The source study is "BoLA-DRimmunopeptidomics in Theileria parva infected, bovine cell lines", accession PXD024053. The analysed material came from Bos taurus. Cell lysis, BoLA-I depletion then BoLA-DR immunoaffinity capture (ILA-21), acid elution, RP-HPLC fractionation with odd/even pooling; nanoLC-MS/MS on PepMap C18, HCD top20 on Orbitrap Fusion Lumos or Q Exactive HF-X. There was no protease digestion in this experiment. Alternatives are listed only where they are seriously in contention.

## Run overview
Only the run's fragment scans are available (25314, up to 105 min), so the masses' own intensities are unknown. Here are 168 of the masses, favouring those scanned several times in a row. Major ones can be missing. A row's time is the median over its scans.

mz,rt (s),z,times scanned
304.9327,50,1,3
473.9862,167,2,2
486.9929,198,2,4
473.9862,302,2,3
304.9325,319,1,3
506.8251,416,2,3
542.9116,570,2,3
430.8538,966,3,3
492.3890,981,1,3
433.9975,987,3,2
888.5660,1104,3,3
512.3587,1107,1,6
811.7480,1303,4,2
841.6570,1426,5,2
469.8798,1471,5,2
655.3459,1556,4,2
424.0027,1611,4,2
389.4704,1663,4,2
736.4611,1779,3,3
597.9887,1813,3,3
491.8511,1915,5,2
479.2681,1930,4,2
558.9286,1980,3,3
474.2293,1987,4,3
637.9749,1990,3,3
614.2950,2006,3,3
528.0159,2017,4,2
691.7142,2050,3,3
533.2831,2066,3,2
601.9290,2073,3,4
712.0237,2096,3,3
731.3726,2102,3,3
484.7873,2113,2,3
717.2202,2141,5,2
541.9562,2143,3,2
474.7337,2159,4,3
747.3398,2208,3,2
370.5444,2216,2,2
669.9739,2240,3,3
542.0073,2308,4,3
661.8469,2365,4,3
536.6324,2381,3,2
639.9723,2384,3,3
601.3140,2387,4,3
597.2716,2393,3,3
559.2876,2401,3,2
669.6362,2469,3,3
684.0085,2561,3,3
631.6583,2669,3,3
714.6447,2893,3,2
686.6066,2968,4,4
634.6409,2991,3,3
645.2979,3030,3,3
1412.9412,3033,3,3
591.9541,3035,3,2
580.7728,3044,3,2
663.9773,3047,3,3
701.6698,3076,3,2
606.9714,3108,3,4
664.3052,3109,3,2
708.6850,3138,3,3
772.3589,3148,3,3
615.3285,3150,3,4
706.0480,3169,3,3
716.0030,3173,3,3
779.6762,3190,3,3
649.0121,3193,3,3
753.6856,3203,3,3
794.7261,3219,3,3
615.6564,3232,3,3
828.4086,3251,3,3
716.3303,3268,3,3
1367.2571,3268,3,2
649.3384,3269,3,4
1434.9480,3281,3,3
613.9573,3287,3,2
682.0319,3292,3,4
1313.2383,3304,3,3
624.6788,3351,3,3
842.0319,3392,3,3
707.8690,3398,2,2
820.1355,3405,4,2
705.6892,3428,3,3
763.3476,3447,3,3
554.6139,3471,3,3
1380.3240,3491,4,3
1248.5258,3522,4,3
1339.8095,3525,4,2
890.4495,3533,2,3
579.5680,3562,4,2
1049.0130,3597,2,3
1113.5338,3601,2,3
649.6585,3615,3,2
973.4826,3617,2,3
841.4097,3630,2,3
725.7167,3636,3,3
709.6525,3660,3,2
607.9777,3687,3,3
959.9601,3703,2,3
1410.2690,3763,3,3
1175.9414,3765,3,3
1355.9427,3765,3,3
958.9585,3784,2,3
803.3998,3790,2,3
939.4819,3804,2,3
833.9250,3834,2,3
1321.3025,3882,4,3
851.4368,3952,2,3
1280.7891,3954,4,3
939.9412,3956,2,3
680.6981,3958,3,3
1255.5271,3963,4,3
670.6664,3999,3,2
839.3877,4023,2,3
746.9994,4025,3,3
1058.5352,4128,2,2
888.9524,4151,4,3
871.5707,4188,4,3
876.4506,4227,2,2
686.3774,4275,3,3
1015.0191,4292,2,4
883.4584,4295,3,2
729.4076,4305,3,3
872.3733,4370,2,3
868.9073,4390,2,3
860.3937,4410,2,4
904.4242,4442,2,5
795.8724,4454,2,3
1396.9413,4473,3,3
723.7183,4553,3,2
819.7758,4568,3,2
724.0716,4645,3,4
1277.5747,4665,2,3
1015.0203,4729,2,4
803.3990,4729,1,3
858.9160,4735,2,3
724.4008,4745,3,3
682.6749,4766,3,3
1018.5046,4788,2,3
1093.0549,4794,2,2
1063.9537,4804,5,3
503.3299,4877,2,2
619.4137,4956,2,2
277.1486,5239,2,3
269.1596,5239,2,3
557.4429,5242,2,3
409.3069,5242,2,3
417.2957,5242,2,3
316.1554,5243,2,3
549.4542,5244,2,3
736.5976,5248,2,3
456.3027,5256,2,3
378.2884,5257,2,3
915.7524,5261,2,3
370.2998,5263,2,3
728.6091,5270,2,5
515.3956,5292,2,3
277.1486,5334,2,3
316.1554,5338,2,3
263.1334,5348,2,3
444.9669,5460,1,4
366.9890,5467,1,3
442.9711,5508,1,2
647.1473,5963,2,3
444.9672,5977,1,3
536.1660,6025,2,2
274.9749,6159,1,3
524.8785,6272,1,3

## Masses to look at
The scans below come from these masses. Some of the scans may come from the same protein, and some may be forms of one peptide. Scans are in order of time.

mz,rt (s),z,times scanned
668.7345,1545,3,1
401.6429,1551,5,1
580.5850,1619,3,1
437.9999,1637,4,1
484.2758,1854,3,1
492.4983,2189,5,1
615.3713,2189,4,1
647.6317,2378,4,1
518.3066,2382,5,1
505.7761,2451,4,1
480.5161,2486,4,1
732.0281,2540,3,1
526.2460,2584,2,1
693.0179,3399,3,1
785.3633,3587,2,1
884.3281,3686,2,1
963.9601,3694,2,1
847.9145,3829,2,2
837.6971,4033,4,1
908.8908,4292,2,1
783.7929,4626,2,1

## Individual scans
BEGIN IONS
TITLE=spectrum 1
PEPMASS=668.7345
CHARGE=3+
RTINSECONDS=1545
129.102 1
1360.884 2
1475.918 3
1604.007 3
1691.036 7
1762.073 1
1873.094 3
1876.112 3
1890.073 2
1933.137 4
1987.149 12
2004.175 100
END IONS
Marked peaks:
mz,ion
1360.884,y11
1475.918,y12
1604.007,y13
1691.036,y14
1762.073,y15
1876.112,y16
1933.137,y17
1873.094,b17
2004.175,parent
Possible identities:
- AGNASKDLKVKRITPRHL: 90%
Protein: Histone H2A.Z (H2AZ1, P0C0S4) (or a close relative)

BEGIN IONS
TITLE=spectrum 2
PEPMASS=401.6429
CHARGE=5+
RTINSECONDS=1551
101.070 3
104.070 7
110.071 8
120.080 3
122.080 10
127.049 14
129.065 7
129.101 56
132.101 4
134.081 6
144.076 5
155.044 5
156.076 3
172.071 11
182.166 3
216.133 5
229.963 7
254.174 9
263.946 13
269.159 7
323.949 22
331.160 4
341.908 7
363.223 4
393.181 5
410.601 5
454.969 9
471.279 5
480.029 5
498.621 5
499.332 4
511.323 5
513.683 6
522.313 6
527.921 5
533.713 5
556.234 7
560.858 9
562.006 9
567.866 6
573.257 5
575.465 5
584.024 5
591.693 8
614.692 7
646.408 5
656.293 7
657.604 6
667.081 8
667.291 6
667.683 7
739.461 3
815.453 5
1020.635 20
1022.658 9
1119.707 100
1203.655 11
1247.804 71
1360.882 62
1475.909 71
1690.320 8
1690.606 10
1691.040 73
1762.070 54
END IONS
The same neutral mass as scan 1, at another charge and at about the same time. Recurring here: scan 1's y11, y12, y14 and y15.
Marked peaks:
mz,ion
132.101,y1
269.159,y2
522.313,y4
1020.635,y8
1119.707,y9
1247.804,y10
1360.882,y11
1475.909,y12
1691.040,y14
1762.070,y15
129.065,b2
101.070,a2
144.076,internal GN-CO
172.071,internal GN
216.133,internal SK
331.160,internal SKD
499.332,internal KRIT
110.071,imm. H
Possible identities:
- AGNASKDLKVKRITPRHL: 99%
Protein: Histone H2A.Z (H2AZ1, P0C0S4) (or a close relative)

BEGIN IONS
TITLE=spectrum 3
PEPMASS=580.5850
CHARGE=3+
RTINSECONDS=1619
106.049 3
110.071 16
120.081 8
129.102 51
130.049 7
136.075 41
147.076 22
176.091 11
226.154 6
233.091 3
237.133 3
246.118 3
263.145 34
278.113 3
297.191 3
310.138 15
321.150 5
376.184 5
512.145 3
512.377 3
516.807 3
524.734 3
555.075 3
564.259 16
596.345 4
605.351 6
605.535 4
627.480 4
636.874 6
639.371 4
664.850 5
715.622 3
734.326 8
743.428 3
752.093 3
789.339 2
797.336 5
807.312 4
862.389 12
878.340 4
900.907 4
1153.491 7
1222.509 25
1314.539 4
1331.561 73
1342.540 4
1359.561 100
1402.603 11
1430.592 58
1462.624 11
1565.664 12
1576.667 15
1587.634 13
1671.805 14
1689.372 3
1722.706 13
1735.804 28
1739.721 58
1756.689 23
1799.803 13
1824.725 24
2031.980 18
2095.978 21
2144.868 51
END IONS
Marked peaks:
mz,ion
147.076,y1
310.138,y2
807.312,y7
878.340,y8
1462.624,y12
1576.667,y13
278.113,b2
734.326,b5
862.389,b6
524.734,b8^2
1222.509,b10
1359.561,b11
1430.592,b12
797.336,b13^2
130.049,y1-NH3
1342.540,b11-NH3
1331.561,a11
1402.603,a12
1739.721,parent
110.071,imm. H
136.075,imm. Y
Possible identities:
- YNYRHQADACHAYQ: 99%
Protein: Legumain (LGMN, Q95M12)

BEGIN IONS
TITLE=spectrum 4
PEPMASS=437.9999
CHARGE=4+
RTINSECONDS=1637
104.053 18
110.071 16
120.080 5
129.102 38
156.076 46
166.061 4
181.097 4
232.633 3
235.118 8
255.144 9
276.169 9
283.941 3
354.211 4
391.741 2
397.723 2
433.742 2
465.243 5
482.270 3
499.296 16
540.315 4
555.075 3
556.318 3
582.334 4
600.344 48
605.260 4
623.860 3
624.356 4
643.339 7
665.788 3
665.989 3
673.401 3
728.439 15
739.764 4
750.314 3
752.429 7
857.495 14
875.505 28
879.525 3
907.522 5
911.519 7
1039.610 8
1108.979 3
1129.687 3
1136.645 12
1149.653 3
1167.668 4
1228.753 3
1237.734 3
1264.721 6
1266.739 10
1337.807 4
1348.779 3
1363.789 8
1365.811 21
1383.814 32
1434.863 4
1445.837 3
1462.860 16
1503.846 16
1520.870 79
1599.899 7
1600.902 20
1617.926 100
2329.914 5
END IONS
Marked peaks:
mz,ion
156.076,y1
255.144,y2
354.211,y3
482.270,y4
1383.814,y11
1520.870,y12
1617.926,y13
465.243,y4-NH3
1365.811,y11-H2O
1503.846,y12-NH3
752.429,y12-NH3^2
1600.902,y13-NH3
433.742,parent-NH3^4
235.118,internal PH
104.053,imm. M
110.071,imm. H
120.080,imm. F
Possible identities:
- MPHFRKQITKQVVH: 95%
Protein: Syntaxin-binding protein 3 (STXBP3, A3KMZ0)

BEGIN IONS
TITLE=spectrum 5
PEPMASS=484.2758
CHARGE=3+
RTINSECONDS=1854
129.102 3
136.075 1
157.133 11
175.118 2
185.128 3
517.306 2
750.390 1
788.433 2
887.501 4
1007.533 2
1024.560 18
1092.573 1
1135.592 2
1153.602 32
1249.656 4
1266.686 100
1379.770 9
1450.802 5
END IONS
Marked peaks:
mz,ion
175.118,y1
517.306,y5
788.433,y7
887.501,y8
1024.560,y9
1153.602,y10
1266.686,y11
1379.770,y12
185.128,b2
1007.533,y9-NH3
1135.592,y10-H2O
1249.656,y11-NH3
157.133,a2
1450.802,parent
Possible identities:
- AIIEHVRDGSVVR: 99%
Protein: Staphylococcal nuclease domain-containing protein 1 (SND1, Q863B3)

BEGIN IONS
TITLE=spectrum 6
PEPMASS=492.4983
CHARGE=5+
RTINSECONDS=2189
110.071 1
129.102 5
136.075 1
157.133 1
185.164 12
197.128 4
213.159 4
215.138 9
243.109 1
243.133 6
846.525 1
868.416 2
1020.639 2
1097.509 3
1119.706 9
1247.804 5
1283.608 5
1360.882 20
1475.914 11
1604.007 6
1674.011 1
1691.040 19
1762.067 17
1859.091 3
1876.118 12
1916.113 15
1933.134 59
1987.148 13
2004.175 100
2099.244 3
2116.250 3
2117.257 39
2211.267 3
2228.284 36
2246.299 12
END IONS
Relative to scan 1, this peptide measures about 454.27 Da heavier. Recurring here: scan 1's y11, y12, y13, y14, y15, y16 and y17.
Marked peaks:
mz,ion
1020.639,y8
1119.706,y9
1247.804,y10
1360.882,y11
1475.914,y12
1604.007,y13
1691.040,y14
1762.067,y15
1876.118,y16
1933.134,y17
2004.175,y18
2117.257,y19
2246.299,y20
213.159,b2
1674.011,y14-NH3
1859.091,y16-NH3
1916.113,y17-NH3
1987.148,y18-NH3
2099.244,y19-H2O
2228.284,y20-H2O
185.164,a2
197.128,internal IT-H2O
215.138,internal IT
243.109,internal AGN
243.133,internal LE
110.071,imm. H
Possible identities:
- VLELAGNASKDLKVKRITPRHL: 99%
Protein: Histone H2A.Z (H2AZ1, P0C0S4) (or a close relative)

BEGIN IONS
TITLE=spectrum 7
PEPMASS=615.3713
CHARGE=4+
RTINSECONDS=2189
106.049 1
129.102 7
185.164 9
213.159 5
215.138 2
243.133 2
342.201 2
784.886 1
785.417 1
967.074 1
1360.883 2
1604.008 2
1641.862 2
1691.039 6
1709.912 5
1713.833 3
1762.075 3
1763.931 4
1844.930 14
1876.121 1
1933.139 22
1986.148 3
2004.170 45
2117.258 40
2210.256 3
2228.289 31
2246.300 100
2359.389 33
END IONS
Same neutral mass as scan 6, at another charge and at about the same time. Recurring here: scan 6's y13, y14, y15, y16, y17, y18, y19 and y20.
Marked peaks:
mz,ion
1360.883,y11
1604.008,y13
1691.039,y14
1762.075,y15
1876.121,y16
1933.139,y17
967.074,y17^2
2004.170,y18
2117.258,y19
2246.300,y20
2359.389,y21
213.159,b2
342.201,b3
1986.148,y18-H2O
2228.289,y20-H2O
185.164,a2
215.138,internal IT
243.133,internal LE
Possible identities:
- VLELAGNASKDLKVKRITPRHL: 90%
Protein: Histone H2A.Z (H2AZ1, P0C0S4) (or a close relative)

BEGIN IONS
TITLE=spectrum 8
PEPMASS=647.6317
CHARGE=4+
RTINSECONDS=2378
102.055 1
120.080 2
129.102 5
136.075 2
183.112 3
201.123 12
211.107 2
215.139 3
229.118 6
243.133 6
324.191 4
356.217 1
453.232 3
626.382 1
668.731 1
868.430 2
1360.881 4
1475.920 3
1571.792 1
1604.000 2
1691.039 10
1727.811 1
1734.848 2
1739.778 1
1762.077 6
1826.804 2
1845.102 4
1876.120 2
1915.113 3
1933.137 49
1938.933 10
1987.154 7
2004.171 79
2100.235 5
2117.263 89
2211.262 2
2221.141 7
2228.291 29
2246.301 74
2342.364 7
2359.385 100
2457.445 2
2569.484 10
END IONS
Against scan 7, the neutral mass is about 129.04 Da heavier. Recurring here: that scan's y14, y15, y16, y17, y18, y19, y20 and y21.
Marked peaks:
mz,ion
1360.881,y11
1475.920,y12
1604.000,y13
1691.039,y14
1762.077,y15
1876.120,y16
1933.137,y17
2004.171,y18
668.731,y18^3
2117.263,y19
2246.301,y20
2359.385,y21
229.118,b2
1915.113,y17-H2O
1987.154,y18-NH3
2100.235,y19-NH3
2228.291,y20-H2O
2342.364,y21-NH3
211.107,b2-H2O
324.191,b3-H2O
453.232,b4-H2O
102.055,a1
201.123,a2
215.139,internal IT
243.133,internal LE
356.217,internal LEL
Possible identities:
- EVLELAGNASKDLKVKRITPRHL: 99%
Protein: Histone H2A.Z (H2AZ1, P0C0S4) (or a close relative)

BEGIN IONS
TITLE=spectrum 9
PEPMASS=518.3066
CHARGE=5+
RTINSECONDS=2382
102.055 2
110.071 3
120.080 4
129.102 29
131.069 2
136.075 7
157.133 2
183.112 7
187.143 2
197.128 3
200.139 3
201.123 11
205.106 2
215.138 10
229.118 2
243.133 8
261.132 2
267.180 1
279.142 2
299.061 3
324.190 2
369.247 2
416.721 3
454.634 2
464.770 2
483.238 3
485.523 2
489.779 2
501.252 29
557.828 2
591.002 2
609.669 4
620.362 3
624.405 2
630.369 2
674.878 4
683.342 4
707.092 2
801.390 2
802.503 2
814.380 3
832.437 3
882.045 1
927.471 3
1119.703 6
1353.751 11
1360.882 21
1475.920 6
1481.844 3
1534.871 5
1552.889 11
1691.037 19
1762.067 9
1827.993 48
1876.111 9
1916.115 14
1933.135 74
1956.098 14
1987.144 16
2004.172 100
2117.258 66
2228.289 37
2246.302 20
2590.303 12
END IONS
Same neutral mass as scan 8, at another charge and at about the same time. Shared peaks include scan 8's y12, y14, y15, y16, y17, y18, y19 and y20.
Marked peaks:
mz,ion
1119.703,y9
624.405,y10^2
1360.882,y11
1475.920,y12
802.503,y13^2
1691.037,y14
1762.067,y15
1876.111,y16
1933.135,y17
2004.172,y18
2117.258,y19
2246.302,y20
229.118,b2
1916.115,y17-NH3
1987.144,y18-NH3
2228.289,y20-H2O
324.190,b3-H2O
102.055,a1
201.123,a2
187.143,internal IT-CO
197.128,internal IT-H2O
215.138,internal IT
243.133,internal LE
110.071,imm. H
Possible identities:
- EVLELAGNASKDLKVKRITPRHL: 99%
Protein: Histone H2A.Z (H2AZ1, P0C0S4) (or a close relative)

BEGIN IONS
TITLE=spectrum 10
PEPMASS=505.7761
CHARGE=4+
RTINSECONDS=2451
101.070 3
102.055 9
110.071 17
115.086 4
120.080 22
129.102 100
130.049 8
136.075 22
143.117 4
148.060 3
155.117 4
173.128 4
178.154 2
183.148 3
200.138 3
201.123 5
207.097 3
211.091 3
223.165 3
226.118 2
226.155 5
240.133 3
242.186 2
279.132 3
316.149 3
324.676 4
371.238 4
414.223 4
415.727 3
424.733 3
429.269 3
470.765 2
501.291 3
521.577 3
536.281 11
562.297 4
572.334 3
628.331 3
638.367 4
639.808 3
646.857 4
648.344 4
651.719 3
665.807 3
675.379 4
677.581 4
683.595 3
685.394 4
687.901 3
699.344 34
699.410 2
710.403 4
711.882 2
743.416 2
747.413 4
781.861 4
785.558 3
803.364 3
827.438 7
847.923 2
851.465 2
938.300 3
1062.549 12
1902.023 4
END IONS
Marked peaks:
mz,ion
536.281,y4
699.344,y5
827.438,y6
414.223,y6^2
470.765,y7^2
628.331,y10^2
648.344,b6-H2O
324.676,b6-H2O^2
747.413,b7-H2O
424.733,b8-H2O^2
1062.549,b10-H2O
102.055,a1
316.149,internal TVD
110.071,imm. H
136.075,imm. Y
Possible identities:
- ETGKIHVTVDLKYYRPT: 90%
Protein: GDP-mannose 4,6 dehydratase (GMDS, A0AAA9TUZ6)

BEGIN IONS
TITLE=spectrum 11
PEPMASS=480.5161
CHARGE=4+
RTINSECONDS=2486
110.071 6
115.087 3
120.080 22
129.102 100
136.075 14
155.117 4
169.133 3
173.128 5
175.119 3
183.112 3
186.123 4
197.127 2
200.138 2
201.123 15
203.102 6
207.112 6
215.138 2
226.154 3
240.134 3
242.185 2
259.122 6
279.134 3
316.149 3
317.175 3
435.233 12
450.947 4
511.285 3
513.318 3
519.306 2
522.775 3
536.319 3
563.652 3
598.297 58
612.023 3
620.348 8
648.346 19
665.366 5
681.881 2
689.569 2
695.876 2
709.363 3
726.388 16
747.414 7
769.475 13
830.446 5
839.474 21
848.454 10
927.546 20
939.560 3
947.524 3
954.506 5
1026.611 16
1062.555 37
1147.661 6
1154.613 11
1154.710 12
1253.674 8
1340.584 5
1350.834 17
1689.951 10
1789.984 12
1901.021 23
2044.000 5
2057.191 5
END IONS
Relative to scan 10, the neutral mass is about 101.04 Da lighter. Moved by the same mass: that scan's y4 to 435.233 (y3 here), y5 to 598.297 (y4 here), y6 to 726.388 (y5 here).
Marked peaks:
mz,ion
435.233,y3
598.297,y4
726.388,y5
839.474,y6
954.506,y7
1154.613,y9
1253.674,y10
695.876,y11^2
563.652,y14^3
1789.984,y15
709.363,y5-NH3
511.285,b5-H2O
648.346,b6-H2O
747.414,b7-H2O
848.454,b8-H2O
947.524,b9-H2O
1062.555,b10-H2O
203.102,a2
173.128,internal VT-CO
183.112,internal VT-H2O
186.123,internal GK
201.123,internal VT
242.185,internal KI
316.149,internal TVD
110.071,imm. H
136.075,imm. Y
Possible identities:
- ETGKIHVTVDLKYYRP: 99%
Protein: GDP-mannose 4,6 dehydratase (GMDS, A0AAA9TUZ6)

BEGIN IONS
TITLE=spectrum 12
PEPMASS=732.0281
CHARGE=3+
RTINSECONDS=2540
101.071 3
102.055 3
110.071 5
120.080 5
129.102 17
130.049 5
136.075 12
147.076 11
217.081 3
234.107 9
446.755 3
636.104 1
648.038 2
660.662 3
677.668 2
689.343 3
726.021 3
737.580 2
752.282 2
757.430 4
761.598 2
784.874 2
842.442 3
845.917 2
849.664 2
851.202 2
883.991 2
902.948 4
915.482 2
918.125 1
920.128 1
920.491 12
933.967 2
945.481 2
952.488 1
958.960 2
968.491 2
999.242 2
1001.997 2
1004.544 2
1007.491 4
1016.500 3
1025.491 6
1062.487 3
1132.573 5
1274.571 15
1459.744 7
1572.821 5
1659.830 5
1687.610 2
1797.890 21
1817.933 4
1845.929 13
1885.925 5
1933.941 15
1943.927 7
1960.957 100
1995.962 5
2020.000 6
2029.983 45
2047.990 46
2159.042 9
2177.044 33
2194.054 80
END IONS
Marked peaks:
mz,ion
147.076,y1
234.107,y2
1062.487,y9
1274.571,y11
902.948,y15^2
1933.941,y16
677.668,y17^3
920.491,b7
1132.573,b9
1459.744,b12
1572.821,b13
1845.929,b15
1960.957,b16
2047.990,b17
130.049,y1-NH3
217.081,y2-NH3
958.960,y16-NH3^2
1007.491,y17-NH3^2
1943.927,b16-NH3
2029.983,b17-H2O
1817.933,a15
2020.000,a17
726.021,parent-H2O^3
2194.054,parent
757.430,internal PEKRFV
101.071,imm. Q
102.055,imm. E
120.080,imm. F
136.075,imm. Y
Possible identities:
- YPEKRFVPDGNRISWDSQ: 99%
Protein: Vascular endothelial growth factor receptor 2 (KDR, A0AAA9SPC9)

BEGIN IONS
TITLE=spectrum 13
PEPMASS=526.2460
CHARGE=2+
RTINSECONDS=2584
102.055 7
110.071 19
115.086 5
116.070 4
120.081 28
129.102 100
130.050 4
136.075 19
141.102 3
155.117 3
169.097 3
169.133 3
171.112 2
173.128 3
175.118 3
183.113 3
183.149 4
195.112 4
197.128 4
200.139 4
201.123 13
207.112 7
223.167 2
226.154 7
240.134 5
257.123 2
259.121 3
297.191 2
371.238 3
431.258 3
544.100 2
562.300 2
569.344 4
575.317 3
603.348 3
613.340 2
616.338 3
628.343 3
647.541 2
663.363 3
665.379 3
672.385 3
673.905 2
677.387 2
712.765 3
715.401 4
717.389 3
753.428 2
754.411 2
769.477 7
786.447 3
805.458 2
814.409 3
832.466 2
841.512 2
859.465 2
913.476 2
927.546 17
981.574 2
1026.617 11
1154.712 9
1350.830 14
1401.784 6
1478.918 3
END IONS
Marked peaks: no ion series assigned
Possible identities: unassigned

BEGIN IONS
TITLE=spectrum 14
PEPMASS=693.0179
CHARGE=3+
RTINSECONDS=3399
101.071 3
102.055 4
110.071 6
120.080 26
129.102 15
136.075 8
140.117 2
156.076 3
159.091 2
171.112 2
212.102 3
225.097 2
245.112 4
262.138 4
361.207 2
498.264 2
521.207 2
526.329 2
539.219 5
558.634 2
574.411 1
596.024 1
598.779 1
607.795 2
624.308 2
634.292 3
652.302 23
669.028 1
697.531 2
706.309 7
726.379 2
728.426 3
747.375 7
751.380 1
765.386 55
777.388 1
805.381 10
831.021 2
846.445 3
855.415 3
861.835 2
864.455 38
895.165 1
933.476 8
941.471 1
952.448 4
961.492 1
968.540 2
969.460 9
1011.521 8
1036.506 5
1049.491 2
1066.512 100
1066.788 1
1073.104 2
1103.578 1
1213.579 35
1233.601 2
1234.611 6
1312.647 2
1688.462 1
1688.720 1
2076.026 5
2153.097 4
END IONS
Marked peaks:
mz,ion
262.138,y2
361.207,y3
498.264,y4
726.379,y6
855.415,y7
969.460,y8
1066.512,y9
1213.579,y10
1312.647,y11
539.219,b6
652.302,b7
765.386,b8
864.455,b9
1011.521,b10
245.112,y2-NH3
1049.491,y9-NH3
598.779,y10-NH3^2
521.207,b6-H2O
634.292,b7-H2O
747.375,b8-H2O
846.445,b9-H2O
225.097,a2
624.308,a7
171.112,internal GI
212.102,internal PN
706.309,internal PNEDLH
102.055,imm. E
110.071,imm. H
120.080,imm. F
Possible identities:
- DHGATGILVFPNEDLHVKD: 99%
Protein: Legumain (LGMN, Q95M12)

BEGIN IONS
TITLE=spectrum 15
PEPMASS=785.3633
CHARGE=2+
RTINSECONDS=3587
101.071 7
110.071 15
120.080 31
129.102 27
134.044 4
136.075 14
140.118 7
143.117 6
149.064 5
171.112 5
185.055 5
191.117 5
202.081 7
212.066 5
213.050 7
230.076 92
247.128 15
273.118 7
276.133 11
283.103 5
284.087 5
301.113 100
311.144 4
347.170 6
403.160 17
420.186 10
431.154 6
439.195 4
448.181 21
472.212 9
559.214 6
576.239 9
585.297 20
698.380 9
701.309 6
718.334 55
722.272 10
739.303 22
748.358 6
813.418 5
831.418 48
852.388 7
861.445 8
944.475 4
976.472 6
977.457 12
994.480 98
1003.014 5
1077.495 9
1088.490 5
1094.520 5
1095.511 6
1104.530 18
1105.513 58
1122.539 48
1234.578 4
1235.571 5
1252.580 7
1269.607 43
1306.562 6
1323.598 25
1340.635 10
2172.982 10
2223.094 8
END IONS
Marked peaks:
mz,ion
134.044,y1
247.128,y2
718.334,y7
831.418,y8
994.480,y9
1122.539,y10
1269.607,y11
1340.635,y12
230.076,b2
301.113,b3
448.181,b4
576.239,b5
739.303,b6
852.388,b7
1095.511,b9
1323.598,b12
701.309,y7-NH3
976.472,y9-H2O
977.457,y9-NH3
1104.530,y10-H2O
1105.513,y10-NH3
1252.580,y11-NH3
212.066,b2-H2O
213.050,b2-NH3
283.103,b3-H2O
284.087,b3-NH3
431.154,b4-NH3
559.214,b5-NH3
722.272,b6-NH3
1077.495,b9-H2O
1306.562,b12-NH3
202.081,a2
273.118,a3
420.186,a4
143.117,internal GL-CO
171.112,internal GL
276.133,internal FQ
347.170,internal AFQ
439.195,internal FQY
101.071,imm. Q
120.080,imm. F
136.075,imm. Y
Possible identities:
- DNAFQYIKDNGGLD: 99%
Protein: Procathepsin L (CTSL, P25975)

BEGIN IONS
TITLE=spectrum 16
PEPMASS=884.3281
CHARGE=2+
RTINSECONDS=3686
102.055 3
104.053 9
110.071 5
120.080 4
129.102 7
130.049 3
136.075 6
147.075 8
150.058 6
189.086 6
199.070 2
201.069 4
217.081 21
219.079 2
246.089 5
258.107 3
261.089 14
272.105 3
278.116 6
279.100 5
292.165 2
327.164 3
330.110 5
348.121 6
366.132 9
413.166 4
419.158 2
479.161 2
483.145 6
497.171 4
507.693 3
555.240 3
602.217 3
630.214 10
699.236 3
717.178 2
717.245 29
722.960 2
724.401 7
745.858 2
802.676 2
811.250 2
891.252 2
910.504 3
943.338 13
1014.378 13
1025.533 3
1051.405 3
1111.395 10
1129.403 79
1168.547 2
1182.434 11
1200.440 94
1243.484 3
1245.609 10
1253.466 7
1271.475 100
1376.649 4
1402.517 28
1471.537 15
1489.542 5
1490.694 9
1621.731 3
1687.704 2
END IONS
Marked peaks:
mz,ion
150.058,y1
279.100,y2
366.132,y3
497.171,y4
1051.405,y10
483.145,b4
630.214,b5
717.245,b6
943.338,b8
1014.378,b9
507.693,b9^2
1129.403,b10
1200.440,b11
1271.475,b12
1402.517,b13
1489.542,b14
261.089,y2-H2O
348.121,y3-H2O
479.161,y4-H2O
699.236,b6-H2O
1111.395,b10-H2O
1182.434,b11-H2O
1253.466,b12-H2O
1471.537,b14-H2O
602.217,a5
1243.484,a12
189.086,internal SE-CO
199.070,internal SE-H2O
201.069,internal MS-H2O
217.081,internal SE
219.079,internal MS
258.107,internal ADA
413.166,internal PEAD
419.158,internal AMSE
555.240,internal PEADAA
102.055,imm. E
104.053,imm. M
110.071,imm. H
120.080,imm. F
Possible identities:
- DDDHFSPEADAAMSEM: 99%
Protein: A-kinase anchoring protein 1 (AKAP1, E1BMU6)
Apparently also in the isolation window: YKGYLVSVDGYMNMQ (2+, m/z 884.41): y1 147.075, y2 278.116, b2 292.165, b6 724.401, b8 910.504, b9 1025.533, b11 1245.609, b12 1376.649, b13 1490.694, b14 1621.731

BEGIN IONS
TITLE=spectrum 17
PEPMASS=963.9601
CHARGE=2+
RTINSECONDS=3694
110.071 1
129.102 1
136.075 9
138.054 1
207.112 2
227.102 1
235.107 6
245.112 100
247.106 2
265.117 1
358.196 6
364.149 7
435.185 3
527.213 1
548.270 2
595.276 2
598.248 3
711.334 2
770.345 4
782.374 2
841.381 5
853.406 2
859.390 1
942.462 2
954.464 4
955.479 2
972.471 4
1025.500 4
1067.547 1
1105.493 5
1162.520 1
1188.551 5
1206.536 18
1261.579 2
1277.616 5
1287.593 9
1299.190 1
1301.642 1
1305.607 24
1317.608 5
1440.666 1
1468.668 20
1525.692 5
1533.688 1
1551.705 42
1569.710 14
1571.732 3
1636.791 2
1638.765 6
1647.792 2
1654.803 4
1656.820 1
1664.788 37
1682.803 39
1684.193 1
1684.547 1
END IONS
Marked peaks:
mz,ion
245.112,y2
358.196,y3
235.107,b2
364.149,b3
527.213,b4
598.248,b5
711.334,b6
782.374,b7
853.406,b8
1105.493,b10
1206.536,b11
1305.607,b12
1468.668,b13
1569.710,b14
1682.803,b15
227.102,y2-H2O
1287.593,b12-H2O
1551.705,b14-H2O
1664.788,b15-H2O
207.112,a2
1277.616,a12
1440.666,a13
1654.803,a15
247.106,internal YT-H2O
265.117,internal YT
435.185,internal AEYA
110.071,imm. H
136.075,imm. Y
Possible identities:
- YAEYALAADHTVYTLPE: 99%
Protein: Zeta-crystallin (CRYZ, O97764)

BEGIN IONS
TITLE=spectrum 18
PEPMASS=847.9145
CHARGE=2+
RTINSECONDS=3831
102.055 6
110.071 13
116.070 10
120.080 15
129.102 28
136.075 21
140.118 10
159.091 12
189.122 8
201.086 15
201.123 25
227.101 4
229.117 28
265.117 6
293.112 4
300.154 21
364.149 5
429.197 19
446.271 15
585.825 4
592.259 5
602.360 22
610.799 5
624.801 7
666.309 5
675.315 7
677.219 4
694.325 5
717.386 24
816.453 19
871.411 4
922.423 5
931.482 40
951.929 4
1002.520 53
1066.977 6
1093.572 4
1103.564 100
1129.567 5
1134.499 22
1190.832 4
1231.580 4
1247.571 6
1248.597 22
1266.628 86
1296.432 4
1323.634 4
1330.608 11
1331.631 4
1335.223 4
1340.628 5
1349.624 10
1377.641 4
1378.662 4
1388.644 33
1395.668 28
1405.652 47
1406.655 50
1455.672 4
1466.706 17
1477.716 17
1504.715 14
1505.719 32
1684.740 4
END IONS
Marked peaks:
mz,ion
446.271,y4
602.360,y6
717.386,y7
816.453,y8
931.482,y9
1002.520,y10
1103.564,y11
1266.628,y12
1395.668,y13
1466.706,y14
229.117,b2
300.154,b3
429.197,b4
592.259,b5
201.123,a2
201.086,internal AE
265.117,internal YT
293.112,internal EY
364.149,internal AEY
102.055,imm. E
136.075,imm. Y
Possible identities:
- DLAEYTADVDGVGTLR: 99%
Protein: GDP-mannose 4,6 dehydratase (GMDS, A0AAA9TUZ6)

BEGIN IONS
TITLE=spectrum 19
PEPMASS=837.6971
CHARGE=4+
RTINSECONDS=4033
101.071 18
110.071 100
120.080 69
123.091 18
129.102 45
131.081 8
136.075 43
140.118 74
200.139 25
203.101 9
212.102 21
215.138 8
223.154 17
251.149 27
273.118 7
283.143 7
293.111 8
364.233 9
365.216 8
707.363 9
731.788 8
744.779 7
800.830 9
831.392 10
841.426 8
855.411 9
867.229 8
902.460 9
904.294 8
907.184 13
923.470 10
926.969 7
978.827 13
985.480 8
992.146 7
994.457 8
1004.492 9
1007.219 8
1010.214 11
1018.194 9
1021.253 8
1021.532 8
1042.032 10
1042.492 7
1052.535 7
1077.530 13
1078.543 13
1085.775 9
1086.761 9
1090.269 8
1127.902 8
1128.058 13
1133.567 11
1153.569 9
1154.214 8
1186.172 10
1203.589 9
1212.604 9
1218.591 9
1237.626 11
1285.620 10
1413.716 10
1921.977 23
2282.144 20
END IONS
Marked peaks: no ion series assigned
Possible identities: unidentified

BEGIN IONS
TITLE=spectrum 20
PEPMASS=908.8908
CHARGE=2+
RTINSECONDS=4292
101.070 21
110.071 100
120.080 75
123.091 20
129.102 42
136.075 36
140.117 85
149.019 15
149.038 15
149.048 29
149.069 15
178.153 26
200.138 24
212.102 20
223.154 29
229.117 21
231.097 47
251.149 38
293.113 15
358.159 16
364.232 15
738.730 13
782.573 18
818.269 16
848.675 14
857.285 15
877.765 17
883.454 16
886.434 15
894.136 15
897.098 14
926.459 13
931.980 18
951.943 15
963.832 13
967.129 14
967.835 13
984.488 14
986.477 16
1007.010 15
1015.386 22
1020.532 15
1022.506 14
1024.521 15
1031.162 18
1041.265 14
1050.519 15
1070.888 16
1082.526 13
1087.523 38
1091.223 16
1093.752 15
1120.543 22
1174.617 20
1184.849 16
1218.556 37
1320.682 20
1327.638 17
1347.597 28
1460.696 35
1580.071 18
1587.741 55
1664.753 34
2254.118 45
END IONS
Marked peaks: no ion series assigned
Possible identities: no peptide assigned

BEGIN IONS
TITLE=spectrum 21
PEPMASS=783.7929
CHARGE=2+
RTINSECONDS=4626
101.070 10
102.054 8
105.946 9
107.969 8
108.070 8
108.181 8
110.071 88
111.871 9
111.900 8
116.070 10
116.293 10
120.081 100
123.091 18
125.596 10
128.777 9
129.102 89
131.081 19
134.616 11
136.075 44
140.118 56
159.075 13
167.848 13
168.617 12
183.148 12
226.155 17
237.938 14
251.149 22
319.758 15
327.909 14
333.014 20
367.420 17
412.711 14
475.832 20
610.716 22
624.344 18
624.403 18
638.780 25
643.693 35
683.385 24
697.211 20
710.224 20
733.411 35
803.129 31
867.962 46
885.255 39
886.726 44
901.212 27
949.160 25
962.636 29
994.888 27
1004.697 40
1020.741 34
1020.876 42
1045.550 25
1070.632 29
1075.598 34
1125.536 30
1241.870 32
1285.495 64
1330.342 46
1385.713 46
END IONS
Marked peaks: no ion series assigned
Possible identities: no peptide assigned

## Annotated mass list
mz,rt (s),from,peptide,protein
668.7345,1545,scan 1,AGNASKDLKVKRITPRHL,H2AZ1 (or a close relative)
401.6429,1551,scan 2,AGNASKDLKVKRITPRHL,H2AZ1 (or a close relative)
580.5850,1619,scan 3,YNYRHQADACHAYQ,LGMN
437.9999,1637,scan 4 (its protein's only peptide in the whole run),MPHFRKQITKQVVH,STXBP3 (rests on one peptide)
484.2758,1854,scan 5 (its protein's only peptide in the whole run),AIIEHVRDGSVVR,SND1 (rests on one peptide)
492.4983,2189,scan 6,VLELAGNASKDLKVKRITPRHL,H2AZ1 (or a close relative)
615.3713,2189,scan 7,VLELAGNASKDLKVKRITPRHL,H2AZ1 (or a close relative)
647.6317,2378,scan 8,EVLELAGNASKDLKVKRITPRHL,H2AZ1 (or a close relative)
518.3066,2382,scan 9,EVLELAGNASKDLKVKRITPRHL,H2AZ1 (or a close relative)
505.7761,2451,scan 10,ETGKIHVTVDLKYYRPT,GMDS
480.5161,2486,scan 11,ETGKIHVTVDLKYYRP,GMDS
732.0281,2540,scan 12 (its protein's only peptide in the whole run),YPEKRFVPDGNRISWDSQ,KDR (rests on one peptide)
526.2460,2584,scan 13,no label,-
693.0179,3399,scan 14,DHGATGILVFPNEDLHVKD,LGMN
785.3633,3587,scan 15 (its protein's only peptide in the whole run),DNAFQYIKDNGGLD,CTSL (rests on one peptide)
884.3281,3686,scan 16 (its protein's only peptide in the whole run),DDDHFSPEADAAMSEM,AKAP1 (rests on one peptide)
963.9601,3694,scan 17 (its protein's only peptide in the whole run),YAEYALAADHTVYTLPE,CRYZ (rests on one peptide)
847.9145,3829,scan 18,DLAEYTADVDGVGTLR,GMDS
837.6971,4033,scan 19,no label,-
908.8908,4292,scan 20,no label,-
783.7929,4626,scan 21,no label,-

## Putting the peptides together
- Scans 1, 2, 6, 7, 8 and 9: 3 peptides of Histone H2A.Z (H2AZ1, P0C0S4). These scans cover residues 65-87 of its 128 residues. Each could also come from a close relative.
- Scans 3 and 14: 2 peptides of Legumain (LGMN, Q95M12). These scans cover residues 41-54 and 147-165 of its 433 residues.
- Scans 10, 11 and 18: 3 peptides of GDP-mannose 4,6 dehydratase (GMDS, A0AAA9TUZ6). These scans cover residues 119-134 and 311-327 of its 421 residues.